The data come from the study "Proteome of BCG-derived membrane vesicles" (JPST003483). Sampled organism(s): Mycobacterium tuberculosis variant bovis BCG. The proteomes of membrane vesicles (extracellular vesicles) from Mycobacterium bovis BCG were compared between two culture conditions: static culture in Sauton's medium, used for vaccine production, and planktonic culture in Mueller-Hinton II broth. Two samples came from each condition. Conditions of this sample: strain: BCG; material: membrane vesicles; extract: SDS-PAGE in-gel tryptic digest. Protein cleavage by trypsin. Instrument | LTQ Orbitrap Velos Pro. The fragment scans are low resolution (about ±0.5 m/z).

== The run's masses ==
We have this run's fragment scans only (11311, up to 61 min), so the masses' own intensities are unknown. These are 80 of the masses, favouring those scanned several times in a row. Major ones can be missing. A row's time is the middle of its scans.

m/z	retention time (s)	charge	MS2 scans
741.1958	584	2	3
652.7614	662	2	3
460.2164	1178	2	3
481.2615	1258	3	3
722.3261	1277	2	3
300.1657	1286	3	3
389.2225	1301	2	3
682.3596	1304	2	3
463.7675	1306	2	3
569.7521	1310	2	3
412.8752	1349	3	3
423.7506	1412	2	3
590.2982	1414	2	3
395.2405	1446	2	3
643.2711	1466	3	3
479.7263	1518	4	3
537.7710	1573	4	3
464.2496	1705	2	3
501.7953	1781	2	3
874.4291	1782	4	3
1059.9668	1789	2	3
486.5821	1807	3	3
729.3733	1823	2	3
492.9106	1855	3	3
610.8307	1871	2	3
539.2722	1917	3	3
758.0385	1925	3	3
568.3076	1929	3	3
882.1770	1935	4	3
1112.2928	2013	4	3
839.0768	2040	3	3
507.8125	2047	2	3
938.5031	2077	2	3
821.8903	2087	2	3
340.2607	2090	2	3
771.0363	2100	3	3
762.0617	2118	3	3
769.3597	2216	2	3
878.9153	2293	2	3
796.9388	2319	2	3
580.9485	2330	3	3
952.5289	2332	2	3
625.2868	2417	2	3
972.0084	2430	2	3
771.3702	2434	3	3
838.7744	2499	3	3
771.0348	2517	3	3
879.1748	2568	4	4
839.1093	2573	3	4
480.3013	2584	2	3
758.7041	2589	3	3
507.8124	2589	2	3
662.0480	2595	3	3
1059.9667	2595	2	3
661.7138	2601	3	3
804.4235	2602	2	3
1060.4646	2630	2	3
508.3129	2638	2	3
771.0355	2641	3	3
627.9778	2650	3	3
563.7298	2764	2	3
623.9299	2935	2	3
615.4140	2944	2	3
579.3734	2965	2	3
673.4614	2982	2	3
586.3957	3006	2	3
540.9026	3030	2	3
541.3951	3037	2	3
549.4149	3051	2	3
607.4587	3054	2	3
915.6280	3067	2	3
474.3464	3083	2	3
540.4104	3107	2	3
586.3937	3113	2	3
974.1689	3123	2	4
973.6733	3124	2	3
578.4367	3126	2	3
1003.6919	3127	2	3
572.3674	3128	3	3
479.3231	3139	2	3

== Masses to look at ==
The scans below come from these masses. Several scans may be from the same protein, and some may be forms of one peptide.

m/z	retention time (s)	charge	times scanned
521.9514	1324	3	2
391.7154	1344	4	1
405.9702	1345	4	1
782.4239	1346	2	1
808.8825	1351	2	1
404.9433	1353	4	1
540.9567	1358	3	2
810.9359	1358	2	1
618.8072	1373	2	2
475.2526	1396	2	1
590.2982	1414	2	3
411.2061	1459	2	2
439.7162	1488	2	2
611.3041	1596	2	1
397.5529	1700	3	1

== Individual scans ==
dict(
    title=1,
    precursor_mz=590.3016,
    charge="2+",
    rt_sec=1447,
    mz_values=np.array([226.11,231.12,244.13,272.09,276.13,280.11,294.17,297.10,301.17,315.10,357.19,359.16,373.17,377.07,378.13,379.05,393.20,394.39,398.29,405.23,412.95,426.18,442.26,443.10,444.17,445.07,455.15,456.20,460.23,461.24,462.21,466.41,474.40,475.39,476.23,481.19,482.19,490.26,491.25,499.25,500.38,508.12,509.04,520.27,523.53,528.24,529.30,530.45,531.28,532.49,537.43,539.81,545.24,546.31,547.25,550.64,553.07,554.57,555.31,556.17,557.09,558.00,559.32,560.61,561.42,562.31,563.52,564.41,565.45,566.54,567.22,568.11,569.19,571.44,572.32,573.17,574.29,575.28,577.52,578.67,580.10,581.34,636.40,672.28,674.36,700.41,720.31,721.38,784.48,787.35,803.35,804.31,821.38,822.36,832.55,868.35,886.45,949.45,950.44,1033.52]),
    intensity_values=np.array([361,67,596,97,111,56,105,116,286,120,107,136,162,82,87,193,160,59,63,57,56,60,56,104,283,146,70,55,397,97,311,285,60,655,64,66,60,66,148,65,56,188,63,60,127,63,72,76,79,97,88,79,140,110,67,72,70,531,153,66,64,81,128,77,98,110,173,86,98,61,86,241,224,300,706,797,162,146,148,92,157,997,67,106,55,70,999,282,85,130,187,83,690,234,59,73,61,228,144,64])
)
Peptide: TEKTPDDVFK
Confidence: 0.99
Alternatives: none
Fragment matches:
ion	m/z
b2	231.12
y2-H2O	276.13
y2	294.17
b3	359.16
y3	393.20
y3 13C	394.39
b4-H2O	442.26
b4-NH3	443.10
b4	460.23
b4 13C	461.24
y8^2	475.39
y4-H2O	490.26
y4-NH3	491.25
a5	529.30
y9^2	539.81
precursor-H2O^2	581.34
b6	672.28
y6	720.31
y6 13C	721.38
b7	787.35
y7-H2O	803.35
y7	821.38
y7 13C	822.36
b8-H2O	868.35
b8	886.45
y8	949.45
y8 13C	950.44
b9	1033.52

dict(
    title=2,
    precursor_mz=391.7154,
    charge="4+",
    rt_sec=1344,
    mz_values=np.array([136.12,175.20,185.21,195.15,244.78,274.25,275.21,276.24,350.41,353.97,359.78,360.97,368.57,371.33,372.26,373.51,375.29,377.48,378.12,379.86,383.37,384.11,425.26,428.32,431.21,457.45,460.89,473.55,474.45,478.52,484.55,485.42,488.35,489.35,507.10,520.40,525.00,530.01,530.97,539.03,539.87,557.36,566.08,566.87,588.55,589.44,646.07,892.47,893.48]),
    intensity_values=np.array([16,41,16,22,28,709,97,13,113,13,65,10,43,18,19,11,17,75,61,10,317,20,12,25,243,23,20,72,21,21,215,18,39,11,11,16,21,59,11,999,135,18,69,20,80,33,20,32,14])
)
Peptide: LAKDEKVEYVDVR
Confidence: 0.99
Alternatives: none
Fragment matches:
ion	m/z
y1	175.20
y3^2	195.15
y4^2	244.78
y2	274.25
b4	428.32
b11^3 or y7-H2O^2	431.21
b8^2	457.45
y12^3	484.55
y4	488.35
y4 13C	489.35
b9-H2O^2	530.01
b9^2	539.03
b10^2	588.55
b11^2	646.07

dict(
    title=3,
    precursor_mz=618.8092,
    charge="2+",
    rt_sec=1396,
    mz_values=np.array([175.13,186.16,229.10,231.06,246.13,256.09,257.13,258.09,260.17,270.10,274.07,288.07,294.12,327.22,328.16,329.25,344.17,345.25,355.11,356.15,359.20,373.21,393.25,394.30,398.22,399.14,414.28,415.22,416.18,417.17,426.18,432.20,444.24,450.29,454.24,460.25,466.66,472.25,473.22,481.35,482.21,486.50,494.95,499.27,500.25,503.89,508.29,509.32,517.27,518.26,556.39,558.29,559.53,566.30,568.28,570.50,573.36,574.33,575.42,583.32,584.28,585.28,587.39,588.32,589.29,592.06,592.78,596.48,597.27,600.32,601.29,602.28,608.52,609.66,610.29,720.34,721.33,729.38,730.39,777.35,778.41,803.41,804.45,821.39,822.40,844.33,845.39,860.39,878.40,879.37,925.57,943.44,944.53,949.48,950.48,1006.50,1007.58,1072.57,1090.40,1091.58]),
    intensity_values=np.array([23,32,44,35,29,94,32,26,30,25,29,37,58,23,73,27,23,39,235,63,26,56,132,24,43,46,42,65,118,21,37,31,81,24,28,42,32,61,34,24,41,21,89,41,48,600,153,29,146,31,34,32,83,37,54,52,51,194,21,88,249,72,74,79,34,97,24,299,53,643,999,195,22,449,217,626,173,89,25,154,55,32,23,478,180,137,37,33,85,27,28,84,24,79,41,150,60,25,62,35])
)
Peptide: none found

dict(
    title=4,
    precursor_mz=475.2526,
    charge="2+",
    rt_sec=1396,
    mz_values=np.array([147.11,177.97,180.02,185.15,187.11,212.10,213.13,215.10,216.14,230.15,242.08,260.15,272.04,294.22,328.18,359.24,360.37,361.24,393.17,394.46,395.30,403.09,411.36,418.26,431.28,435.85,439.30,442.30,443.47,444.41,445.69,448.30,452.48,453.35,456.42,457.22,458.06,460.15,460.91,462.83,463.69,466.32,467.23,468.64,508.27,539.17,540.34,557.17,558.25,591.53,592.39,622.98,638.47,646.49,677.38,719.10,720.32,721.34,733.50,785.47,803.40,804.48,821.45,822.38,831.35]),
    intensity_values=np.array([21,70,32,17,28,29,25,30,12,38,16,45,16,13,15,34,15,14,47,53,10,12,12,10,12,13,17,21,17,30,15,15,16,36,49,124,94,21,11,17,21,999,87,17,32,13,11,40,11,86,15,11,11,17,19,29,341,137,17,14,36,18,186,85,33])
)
Against scan 1, this peptide measures about 230.10 Da lighter. The peaks in common include scan 1's y3, y6 and y7. Shifted by that mass: that scan's b4 to 230.15 (b2 here), b6 to 442.30 (b4 here), b7 to 557.17 (b5 here).
Peptide: KTPDDVFK
Confidence: 0.99
Alternatives: none
Fragment matches:
ion	m/z
y1	147.11
b2-H2O	212.10
b2	230.15
y3	393.17
b4	442.30
precursor-H2O^2	466.32
y4	508.27
b5	557.17
b5 13C	558.25
y6	720.32
y6 13C	721.34
y7	821.45
y7 13C	822.38

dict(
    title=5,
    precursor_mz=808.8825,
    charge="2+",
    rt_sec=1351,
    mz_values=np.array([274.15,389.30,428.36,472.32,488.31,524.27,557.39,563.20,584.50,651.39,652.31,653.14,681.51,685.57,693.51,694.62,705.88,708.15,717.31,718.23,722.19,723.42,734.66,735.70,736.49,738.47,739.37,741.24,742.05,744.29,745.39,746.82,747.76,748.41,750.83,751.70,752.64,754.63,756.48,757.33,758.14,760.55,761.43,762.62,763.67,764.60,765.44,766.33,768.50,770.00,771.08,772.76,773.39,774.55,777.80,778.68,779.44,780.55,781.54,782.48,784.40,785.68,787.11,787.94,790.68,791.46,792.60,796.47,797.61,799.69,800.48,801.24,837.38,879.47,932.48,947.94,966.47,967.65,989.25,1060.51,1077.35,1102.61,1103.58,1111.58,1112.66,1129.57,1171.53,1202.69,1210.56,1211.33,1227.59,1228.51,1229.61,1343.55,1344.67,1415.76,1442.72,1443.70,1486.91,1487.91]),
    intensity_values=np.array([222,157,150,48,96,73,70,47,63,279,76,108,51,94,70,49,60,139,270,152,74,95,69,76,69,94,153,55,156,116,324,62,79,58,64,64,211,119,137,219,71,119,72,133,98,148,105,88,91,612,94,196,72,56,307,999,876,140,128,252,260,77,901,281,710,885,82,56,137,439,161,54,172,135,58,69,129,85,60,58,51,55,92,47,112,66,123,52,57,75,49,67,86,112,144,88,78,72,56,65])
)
Relative to scan 2, this peptide measures about 52.92 Da heavier. The peaks in common include scan 2's b4, y2 and y4.
Peptide: LAKDEKVEYVDVR and an iron(III) ion in place of three protons (+52.911 Da), position not fixed by the fragments
Confidence: 0.90
Alternatives: none
Fragment matches:
ion	m/z
y2	274.15
y3	389.30
b4	428.36
y4	488.31
b5	557.39
y5	651.39
y5 13C	652.31
y10^2	653.14
b6	685.57
y12^2	752.64
b7	784.40
precursor-H2O^2	799.69
y7	932.48
b8	966.47
b8 13C	967.65
y8	1060.51
b9-H2O	1111.58
b9	1129.57
y9-H2O	1171.53
b10-H2O	1210.56
b10	1228.51
b11	1343.55
b12	1442.72
b12 13C	1443.70

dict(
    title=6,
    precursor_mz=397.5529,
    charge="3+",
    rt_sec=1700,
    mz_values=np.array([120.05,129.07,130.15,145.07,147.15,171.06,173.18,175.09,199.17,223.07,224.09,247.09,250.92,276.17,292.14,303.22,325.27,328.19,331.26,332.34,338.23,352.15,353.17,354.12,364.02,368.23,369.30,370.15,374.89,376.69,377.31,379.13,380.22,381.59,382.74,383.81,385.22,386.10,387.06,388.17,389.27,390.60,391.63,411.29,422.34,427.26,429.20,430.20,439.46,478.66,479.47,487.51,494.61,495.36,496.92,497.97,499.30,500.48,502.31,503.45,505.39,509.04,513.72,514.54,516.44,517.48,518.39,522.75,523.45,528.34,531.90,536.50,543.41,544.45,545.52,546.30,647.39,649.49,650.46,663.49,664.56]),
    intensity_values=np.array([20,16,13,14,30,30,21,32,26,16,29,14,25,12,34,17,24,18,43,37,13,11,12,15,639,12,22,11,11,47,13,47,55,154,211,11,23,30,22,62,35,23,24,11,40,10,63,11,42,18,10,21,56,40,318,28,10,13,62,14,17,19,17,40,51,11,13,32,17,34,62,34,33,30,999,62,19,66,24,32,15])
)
Peptide: TPDDVFK(cam)LAK
Confidence: 0.70
Alternatives: none
Fragment matches:
ion	m/z
imm(F)	120.05
y1	147.15
b2	199.17
y3	331.26
y9^3	364.02
y6^2	381.59
b4	429.20
b4 13C	430.20
y8^2	496.92
y4	516.44
y4 13C	517.48
b5	528.34
y9^2	545.52
y5	663.49
y5 13C	664.56

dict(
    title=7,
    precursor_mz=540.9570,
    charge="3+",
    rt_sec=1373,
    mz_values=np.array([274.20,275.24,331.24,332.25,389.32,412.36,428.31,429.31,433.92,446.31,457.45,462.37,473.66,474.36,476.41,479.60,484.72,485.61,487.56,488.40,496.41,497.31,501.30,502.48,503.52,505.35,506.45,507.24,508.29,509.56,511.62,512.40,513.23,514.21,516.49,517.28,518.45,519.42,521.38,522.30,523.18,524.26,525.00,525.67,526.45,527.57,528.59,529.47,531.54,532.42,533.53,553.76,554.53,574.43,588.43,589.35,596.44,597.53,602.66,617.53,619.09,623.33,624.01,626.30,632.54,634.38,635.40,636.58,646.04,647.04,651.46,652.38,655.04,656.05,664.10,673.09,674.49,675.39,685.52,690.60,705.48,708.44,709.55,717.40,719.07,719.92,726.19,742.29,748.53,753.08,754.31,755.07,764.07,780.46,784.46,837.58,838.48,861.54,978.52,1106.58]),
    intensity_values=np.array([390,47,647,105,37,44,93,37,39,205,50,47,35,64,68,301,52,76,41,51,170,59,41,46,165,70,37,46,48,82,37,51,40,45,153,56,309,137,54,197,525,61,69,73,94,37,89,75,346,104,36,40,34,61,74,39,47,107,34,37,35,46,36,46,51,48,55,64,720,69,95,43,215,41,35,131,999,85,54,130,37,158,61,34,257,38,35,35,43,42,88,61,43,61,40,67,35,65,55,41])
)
Compared with scan 2, this peptide measures about 57.02 Da heavier. The peaks in common include that scan's b4 and y2. Moved by the same mass, divided by the ion's charge: that scan's b11^2 to 674.49, y12^3 to 503.52.
Peptide: LAKDEKVEYVD(cam)VR
Confidence: 0.60
Alternatives: LAKDEKVE(cam)YVDVR [0.05]
The doubt is over which residue is modified.
Fragment matches under the best match:
ion	m/z
y2	274.20
b4	428.31
y3	446.31
y11^3	479.60
y12^3	503.52
y9^2	597.53
y10-H2O^2	646.04
y10^2	655.04
b11^2	674.49
b6	685.52
y5	708.44
y5 13C	709.55
y11^2	719.07
y12^2	754.31
b7	784.46
y6	837.58
y6 13C	838.48

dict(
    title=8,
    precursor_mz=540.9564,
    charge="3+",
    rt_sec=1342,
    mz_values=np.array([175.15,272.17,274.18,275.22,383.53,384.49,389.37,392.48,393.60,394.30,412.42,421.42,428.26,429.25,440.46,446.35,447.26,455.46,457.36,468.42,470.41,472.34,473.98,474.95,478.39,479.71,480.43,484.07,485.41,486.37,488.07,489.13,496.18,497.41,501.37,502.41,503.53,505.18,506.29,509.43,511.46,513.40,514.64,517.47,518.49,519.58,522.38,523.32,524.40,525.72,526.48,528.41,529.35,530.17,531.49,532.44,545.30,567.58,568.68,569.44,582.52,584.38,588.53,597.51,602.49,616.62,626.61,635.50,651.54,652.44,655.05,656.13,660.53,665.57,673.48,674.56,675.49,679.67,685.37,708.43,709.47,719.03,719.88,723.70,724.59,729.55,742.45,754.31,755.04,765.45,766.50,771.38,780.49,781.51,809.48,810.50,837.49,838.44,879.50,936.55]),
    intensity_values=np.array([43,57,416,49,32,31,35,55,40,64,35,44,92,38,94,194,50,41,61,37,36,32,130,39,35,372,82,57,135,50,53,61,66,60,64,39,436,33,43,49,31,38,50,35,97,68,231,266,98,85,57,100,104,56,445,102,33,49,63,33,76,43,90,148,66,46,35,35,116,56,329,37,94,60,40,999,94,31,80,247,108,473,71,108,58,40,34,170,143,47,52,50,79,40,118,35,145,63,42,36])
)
Against scan 2, this peptide measures about 57.01 Da heavier. Shared peaks include that scan's b4, y1 and y2. Moved by the same mass, divided by the ion's charge: scan 2's b11^2 to 674.56, y4 to 545.30, y12^3 to 503.53.
Peptide: LAKDEKVEYVD(cam)VR
Confidence: 0.70
Alternatives: none
Fragment matches:
ion	m/z
y1	175.15
y2	274.18
b4	428.26
y3	446.35
y3 13C	447.26
y11^3	479.71
y12^3	503.53
y4-NH3	528.41
a5	529.35
y4	545.30
b10^2 or y9-H2O^2	588.53
y9^2	597.51
y10^2	655.05
b11^2	674.56
b6	685.37
y5	708.43
y5 13C	709.47
y11^2	719.03
y12^2	754.31
y6	837.49
y6 13C	838.44
y7	936.55

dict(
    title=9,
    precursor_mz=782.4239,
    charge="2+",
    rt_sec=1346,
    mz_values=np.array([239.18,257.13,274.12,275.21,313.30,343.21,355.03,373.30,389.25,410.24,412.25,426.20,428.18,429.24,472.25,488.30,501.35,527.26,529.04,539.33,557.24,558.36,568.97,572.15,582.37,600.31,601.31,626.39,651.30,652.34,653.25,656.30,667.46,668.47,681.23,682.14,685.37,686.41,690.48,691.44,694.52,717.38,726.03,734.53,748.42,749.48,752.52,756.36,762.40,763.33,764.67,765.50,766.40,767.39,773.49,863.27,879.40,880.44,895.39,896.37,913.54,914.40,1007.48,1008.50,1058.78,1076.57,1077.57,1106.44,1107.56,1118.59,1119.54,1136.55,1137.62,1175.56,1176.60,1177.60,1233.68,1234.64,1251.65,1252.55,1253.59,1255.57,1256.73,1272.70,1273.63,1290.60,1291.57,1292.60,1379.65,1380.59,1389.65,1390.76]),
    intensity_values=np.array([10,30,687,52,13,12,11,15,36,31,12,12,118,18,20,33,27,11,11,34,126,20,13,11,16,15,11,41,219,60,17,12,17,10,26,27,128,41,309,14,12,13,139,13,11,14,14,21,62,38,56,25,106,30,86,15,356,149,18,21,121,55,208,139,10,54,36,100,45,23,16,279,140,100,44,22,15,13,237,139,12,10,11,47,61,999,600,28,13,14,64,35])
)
The same neutral mass as scan 2, at another charge and at about the same time. The peaks in common include that scan's b4, y2 and y4.
Peptide: LAKDEKVEYVDVR
Confidence: 0.99
Alternatives: none
Fragment matches:
ion	m/z
y2-NH3	257.13
y2	274.12
y3	389.25
b4-H2O	410.24
b4	428.18
b4 13C	429.24
y4	488.30
b5-H2O	539.33
b5	557.24
b5 13C	558.36
y10^2	626.39
y5	651.30
y5 13C	652.34
b6	685.37
b6 13C	686.41
y11^2	690.48
y12^2	726.03
a7	756.36
y6-H2O	762.40
b7-H2O	766.40
precursor-H2O^2	773.49
y7	879.40
y7 13C	880.44
b8-NH3	896.37
b8	913.54
b8 13C	914.40
y8	1007.48
y8 13C	1008.50
b9	1076.57
b9 13C	1077.57
y9-H2O	1118.59
y9	1136.55
y9 13C	1137.62
b10	1175.56
b10 13C	1176.60
y10	1251.65
y10 13C	1252.55
b11-H2O	1272.70
b11-NH3	1273.63
b11	1290.60
b11 13C	1291.57
b12	1389.65
b12 13C	1390.76

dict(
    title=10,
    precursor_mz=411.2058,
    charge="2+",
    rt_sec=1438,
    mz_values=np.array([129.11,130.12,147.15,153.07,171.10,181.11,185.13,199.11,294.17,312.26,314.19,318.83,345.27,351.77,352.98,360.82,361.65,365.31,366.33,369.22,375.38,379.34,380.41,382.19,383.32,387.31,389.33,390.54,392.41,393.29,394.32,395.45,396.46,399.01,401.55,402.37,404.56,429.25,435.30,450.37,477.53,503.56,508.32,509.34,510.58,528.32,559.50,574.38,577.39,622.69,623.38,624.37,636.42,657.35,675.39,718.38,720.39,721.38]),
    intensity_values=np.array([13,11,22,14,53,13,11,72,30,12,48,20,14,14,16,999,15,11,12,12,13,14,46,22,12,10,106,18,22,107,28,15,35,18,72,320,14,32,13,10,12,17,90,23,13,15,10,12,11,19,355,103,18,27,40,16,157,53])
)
Compared with scan 4, the neutral mass is about 128.09 Da lighter. Shared peaks include scan 4's y1, y3, y4 and y6. Shifted by that mass: that scan's b4 to 314.19 (b3 here), b5 to 429.25 (b4 here).
Peptide: TPDDVFK
Confidence: 0.99
Alternatives: none
Fragment matches:
ion	m/z
y1	147.15
a2	171.10
b2	199.11
y2	294.17
b3	314.19
y6^2	360.82
y3	393.29
y3 13C	394.32
precursor-H2O^2	402.37
b4	429.25
y4	508.32
y4 13C	509.34
y5	623.38
y5 13C	624.37
b6-H2O	657.35
b6	675.39
y6	720.39
y6 13C	721.38

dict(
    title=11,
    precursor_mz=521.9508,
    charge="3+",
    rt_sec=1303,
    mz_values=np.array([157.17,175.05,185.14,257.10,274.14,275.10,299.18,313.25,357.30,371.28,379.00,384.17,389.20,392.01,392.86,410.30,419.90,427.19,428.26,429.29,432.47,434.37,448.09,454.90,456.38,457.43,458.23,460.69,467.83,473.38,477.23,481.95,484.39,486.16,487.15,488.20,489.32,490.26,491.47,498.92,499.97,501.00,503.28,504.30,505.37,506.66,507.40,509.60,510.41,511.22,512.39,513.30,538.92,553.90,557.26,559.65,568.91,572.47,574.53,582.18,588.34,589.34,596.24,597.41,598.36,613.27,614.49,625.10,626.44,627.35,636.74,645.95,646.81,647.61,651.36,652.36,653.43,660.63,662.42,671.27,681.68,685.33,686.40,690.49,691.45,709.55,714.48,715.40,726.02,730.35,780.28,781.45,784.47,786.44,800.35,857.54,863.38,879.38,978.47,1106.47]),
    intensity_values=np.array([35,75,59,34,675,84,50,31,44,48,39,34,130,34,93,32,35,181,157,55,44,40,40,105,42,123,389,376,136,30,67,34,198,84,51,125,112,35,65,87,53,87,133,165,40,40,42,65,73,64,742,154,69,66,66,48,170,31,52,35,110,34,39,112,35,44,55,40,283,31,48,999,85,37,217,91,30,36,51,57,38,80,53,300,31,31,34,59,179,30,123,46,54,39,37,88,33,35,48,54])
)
Same neutral mass as scan 2, in a different charge state. Recurring here: that scan's b8^2, b10^2, b11^2, y1, y2, y4 and y12^3.
Peptide: LAKDEKVEYVDVR
Confidence: 0.99
Alternatives: none
Fragment matches:
ion	m/z
y1	175.05
b2	185.14
y2-NH3	257.10
y2	274.14
b3	313.25
y3	389.20
b7^2 or b10^3	392.86
b8^2	457.43
y11^3	460.69
y12^3	484.39
y4	488.20
y8^2	504.30
b5	557.26
y9^2	568.91
b10^2	588.34
y10^2	626.44
b11^2	645.95
y5	651.36
y5 13C	652.36
b6	685.33
y11^2	690.49
y12^2	726.02
y6	780.28
y6 13C	781.45
b7	784.47
y7	879.38

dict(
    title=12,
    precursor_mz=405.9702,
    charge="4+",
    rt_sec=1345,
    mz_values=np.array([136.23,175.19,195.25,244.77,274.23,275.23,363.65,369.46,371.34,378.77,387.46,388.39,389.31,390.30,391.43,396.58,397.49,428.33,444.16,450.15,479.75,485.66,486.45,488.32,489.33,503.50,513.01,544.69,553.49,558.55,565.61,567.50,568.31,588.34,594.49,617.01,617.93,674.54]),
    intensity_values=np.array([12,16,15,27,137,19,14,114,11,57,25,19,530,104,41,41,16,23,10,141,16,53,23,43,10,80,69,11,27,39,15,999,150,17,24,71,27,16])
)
Peptide: none found

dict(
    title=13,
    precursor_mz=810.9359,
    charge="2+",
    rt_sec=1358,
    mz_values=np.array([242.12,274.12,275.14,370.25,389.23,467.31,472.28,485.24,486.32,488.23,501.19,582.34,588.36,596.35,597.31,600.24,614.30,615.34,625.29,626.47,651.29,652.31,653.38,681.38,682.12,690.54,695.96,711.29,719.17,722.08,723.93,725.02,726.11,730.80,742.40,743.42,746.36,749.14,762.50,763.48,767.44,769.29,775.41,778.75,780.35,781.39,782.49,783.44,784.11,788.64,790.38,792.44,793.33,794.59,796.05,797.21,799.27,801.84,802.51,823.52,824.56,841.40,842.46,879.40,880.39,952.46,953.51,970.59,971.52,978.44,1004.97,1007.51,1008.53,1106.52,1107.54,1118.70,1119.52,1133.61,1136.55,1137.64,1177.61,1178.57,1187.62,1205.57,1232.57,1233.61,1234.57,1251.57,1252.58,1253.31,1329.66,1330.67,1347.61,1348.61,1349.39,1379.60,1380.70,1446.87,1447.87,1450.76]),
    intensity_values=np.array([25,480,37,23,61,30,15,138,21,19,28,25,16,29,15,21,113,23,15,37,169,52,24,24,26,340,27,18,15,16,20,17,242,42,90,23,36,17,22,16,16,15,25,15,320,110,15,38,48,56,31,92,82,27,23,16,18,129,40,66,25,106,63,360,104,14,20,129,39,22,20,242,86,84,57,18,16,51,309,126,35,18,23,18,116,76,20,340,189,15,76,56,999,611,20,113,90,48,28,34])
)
Relative to scan 9, the neutral mass is about 57.02 Da heavier. Shared peaks include scan 9's y4, y5, y7, y8, y9, y10, y11^2 and y12^2. Shifted by that mass: that scan's b4 to 485.24, b5 to 614.30, b6 to 742.40, b8 to 970.59, b9 to 1133.61.
Peptide: (cam)-LAKDEKVEYVDVR
Confidence: 0.90
Alternatives: none
Fragment matches:
ion	m/z
b2	242.12
y2	274.12
b3	370.25
y3	389.23
b4-H2O	467.31
b4	485.24
b4 13C	486.32
y4	488.23
b5-H2O	596.35
b5	614.30
b5 13C	615.34
y5	651.29
y5 13C	652.31
y11^2	690.54
y12^2	726.11
b6	742.40
b6 13C	743.42
y6	780.35
y6 13C	781.39
precursor-H2O^2	801.84
b7-H2O	823.52
b7-H2O 13C	824.56
b7	841.40
b7 13C	842.46
y7	879.40
y7 13C	880.39
b8-H2O	952.46
b8-NH3	953.51
b8	970.59
b8 13C	971.52
y8	1007.51
y8 13C	1008.53
b9	1133.61
y9	1136.55
y9 13C	1137.64
b10	1232.57
y10	1251.57
y10 13C	1252.58
b11-H2O	1329.66
b11	1347.61
b11 13C	1348.61
y11	1379.60
y11 13C	1380.70
y12	1450.76

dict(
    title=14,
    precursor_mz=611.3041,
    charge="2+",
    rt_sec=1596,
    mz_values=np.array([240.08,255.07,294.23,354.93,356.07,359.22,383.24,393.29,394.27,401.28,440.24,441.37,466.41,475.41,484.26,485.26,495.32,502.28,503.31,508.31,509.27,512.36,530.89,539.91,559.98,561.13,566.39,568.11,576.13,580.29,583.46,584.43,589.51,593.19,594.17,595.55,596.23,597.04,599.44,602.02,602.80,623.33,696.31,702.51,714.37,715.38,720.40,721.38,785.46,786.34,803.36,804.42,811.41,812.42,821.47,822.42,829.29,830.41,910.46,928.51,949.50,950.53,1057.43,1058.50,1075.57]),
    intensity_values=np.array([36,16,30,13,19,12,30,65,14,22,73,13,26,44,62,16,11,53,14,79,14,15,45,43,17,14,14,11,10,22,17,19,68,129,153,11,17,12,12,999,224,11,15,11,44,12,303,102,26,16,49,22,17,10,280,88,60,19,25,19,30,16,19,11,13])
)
Against scan 1, this peptide measures about 42.00 Da heavier. Recurring here: that scan's y2, y3, y6, y7, y8, y8^2 and y9^2. Moved by the same mass: scan 1's b3 to 401.28, b4 to 502.28, b6 to 714.37, b7 to 829.29.
Peptide: (ac)-TEKTPDDVFK
Confidence: 0.99
Alternatives: none
Fragment matches:
ion	m/z
y2	294.23
b3-H2O	383.24
y3	393.29
y3 13C	394.27
b3	401.28
y8-H2O^2	466.41
y8^2	475.41
b4-H2O	484.26
b4	502.28
b4 13C	503.31
y4	508.31
y4 13C	509.27
y9-H2O^2	530.89
y9^2	539.91
precursor-H2O^2	602.02
b6	714.37
b6 13C	715.38
y6	720.40
y6 13C	721.38
y7-H2O	803.36
y7	821.47
y7 13C	822.42
b7	829.29
b7 13C	830.41
b8-H2O	910.46
y8	949.50
y8 13C	950.53

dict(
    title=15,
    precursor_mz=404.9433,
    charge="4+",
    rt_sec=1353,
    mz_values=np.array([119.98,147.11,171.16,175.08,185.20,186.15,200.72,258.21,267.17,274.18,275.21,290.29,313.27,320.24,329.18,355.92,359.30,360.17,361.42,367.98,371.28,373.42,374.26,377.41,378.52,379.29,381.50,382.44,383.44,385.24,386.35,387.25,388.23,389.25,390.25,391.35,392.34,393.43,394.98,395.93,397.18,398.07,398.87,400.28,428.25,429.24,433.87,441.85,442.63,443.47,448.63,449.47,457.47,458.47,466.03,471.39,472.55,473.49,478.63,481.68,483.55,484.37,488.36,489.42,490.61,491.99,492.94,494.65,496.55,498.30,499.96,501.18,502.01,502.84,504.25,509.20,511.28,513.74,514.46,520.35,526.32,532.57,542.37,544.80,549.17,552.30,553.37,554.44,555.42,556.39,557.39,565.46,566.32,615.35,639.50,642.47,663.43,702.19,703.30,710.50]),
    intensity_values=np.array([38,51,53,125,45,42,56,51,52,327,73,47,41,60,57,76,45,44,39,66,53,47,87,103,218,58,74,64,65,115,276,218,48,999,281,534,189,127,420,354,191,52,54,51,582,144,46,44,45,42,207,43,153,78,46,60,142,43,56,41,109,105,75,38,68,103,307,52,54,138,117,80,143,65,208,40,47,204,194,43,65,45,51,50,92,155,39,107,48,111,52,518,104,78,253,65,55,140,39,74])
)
Same neutral mass as scan 5, in a different charge state and at about the same time. A modification may sit on another residue here, which would move the fragments between the two sites. Recurring here: that scan's b4, y2, y3 and y4.
Peptide: LAKDEKVEYVDVR and an iron(III) ion in place of three protons (+52.911 Da), position not fixed by the fragments
Confidence: 0.90
Alternatives: none
Fragment matches:
ion	m/z
y1	175.08
b2	185.20
y2	274.18
b3	313.27
b9^3	377.41
y3	389.25
y3 13C	390.25
b4	428.25
b4 13C	429.24
y4	488.36
y8^2	504.25
b9-H2O^2	556.39
b9^2	565.46

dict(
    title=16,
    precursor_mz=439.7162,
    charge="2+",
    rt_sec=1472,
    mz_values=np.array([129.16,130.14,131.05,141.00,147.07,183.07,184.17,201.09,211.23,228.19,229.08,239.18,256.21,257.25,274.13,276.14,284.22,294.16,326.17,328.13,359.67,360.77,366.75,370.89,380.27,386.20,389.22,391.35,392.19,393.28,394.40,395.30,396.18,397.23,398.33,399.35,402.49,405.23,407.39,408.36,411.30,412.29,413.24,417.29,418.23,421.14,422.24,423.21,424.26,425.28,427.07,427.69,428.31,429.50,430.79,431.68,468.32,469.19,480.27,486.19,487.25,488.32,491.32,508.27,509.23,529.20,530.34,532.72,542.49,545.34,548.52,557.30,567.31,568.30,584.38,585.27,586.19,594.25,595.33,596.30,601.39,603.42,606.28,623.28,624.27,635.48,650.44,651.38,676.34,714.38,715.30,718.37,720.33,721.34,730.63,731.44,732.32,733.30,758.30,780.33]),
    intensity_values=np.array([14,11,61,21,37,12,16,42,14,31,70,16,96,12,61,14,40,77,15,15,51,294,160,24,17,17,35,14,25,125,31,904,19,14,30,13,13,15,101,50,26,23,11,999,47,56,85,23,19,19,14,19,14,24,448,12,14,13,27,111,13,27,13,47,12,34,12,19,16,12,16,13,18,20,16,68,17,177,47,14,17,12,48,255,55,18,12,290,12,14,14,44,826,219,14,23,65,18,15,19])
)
Against scan 10, the neutral mass is about 57.02 Da heavier. Shared peaks include that scan's y1, y2, y3, y4, y5, y6 and y6^2. Moved by the same mass: that scan's b2 to 256.21, b4 to 486.19, b6 to 732.32.
Peptide: (cam)-TPDDVFK
Confidence: 0.80
Alternatives: none
Fragment matches:
ion	m/z
a1	131.05
y1	147.07
a2	228.19
b2	256.21
y2	294.16
y6^2	360.77
y3	393.28
y3 13C	394.40
precursor-H2O^2	430.79
b4	486.19
b4 13C	487.25
y4	508.27
y4 13C	509.23
b5	585.27
b5 13C	586.19
y5-NH3	606.28
y5	623.28
y5 13C	624.27
y6	720.33
y6 13C	721.34
b6	732.32
b6 13C	733.30

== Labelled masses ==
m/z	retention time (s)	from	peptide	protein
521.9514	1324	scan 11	LAKDEKVEYVDVR	glnA1
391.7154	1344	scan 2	LAKDEKVEYVDVR	glnA1
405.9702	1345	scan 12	unassigned	-
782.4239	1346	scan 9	LAKDEKVEYVDVR	glnA1
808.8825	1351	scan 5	LAKDEKVEYVDVR + an iron(III) ion in place of three protons (+52.911 Da) (site open)	glnA1
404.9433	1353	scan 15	LAKDEKVEYVDVR with an iron(III) ion in place of three protons (+52.911 Da) (unlocalised)	glnA1
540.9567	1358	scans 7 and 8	LAKDEKVEYVD(cam)VR (uncertain)	glnA1, if the peptide is right
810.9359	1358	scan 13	(cam)-LAKDEKVEYVDVR	glnA1
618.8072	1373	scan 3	unassigned	-
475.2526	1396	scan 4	KTPDDVFK	glnA1
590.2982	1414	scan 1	TEKTPDDVFK	glnA1
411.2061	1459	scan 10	TPDDVFK	glnA1
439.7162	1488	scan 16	(cam)-TPDDVFK (uncertain)	glnA1, if the peptide is right
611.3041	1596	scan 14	(ac)-TEKTPDDVFK	glnA1
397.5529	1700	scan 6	TPDDVFK(cam)LAK (uncertain)	glnA1, if the peptide is right

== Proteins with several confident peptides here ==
- Scans 1, 2, 4, 5, 9, 10, 11, 13, 14 and 15: 4 peptides of Glutamine synthetase (glnA1, P9WN39). These scans cover residues 2-24 of its 478 residues. Scans 6, 7, 8 and 16 may belong here too.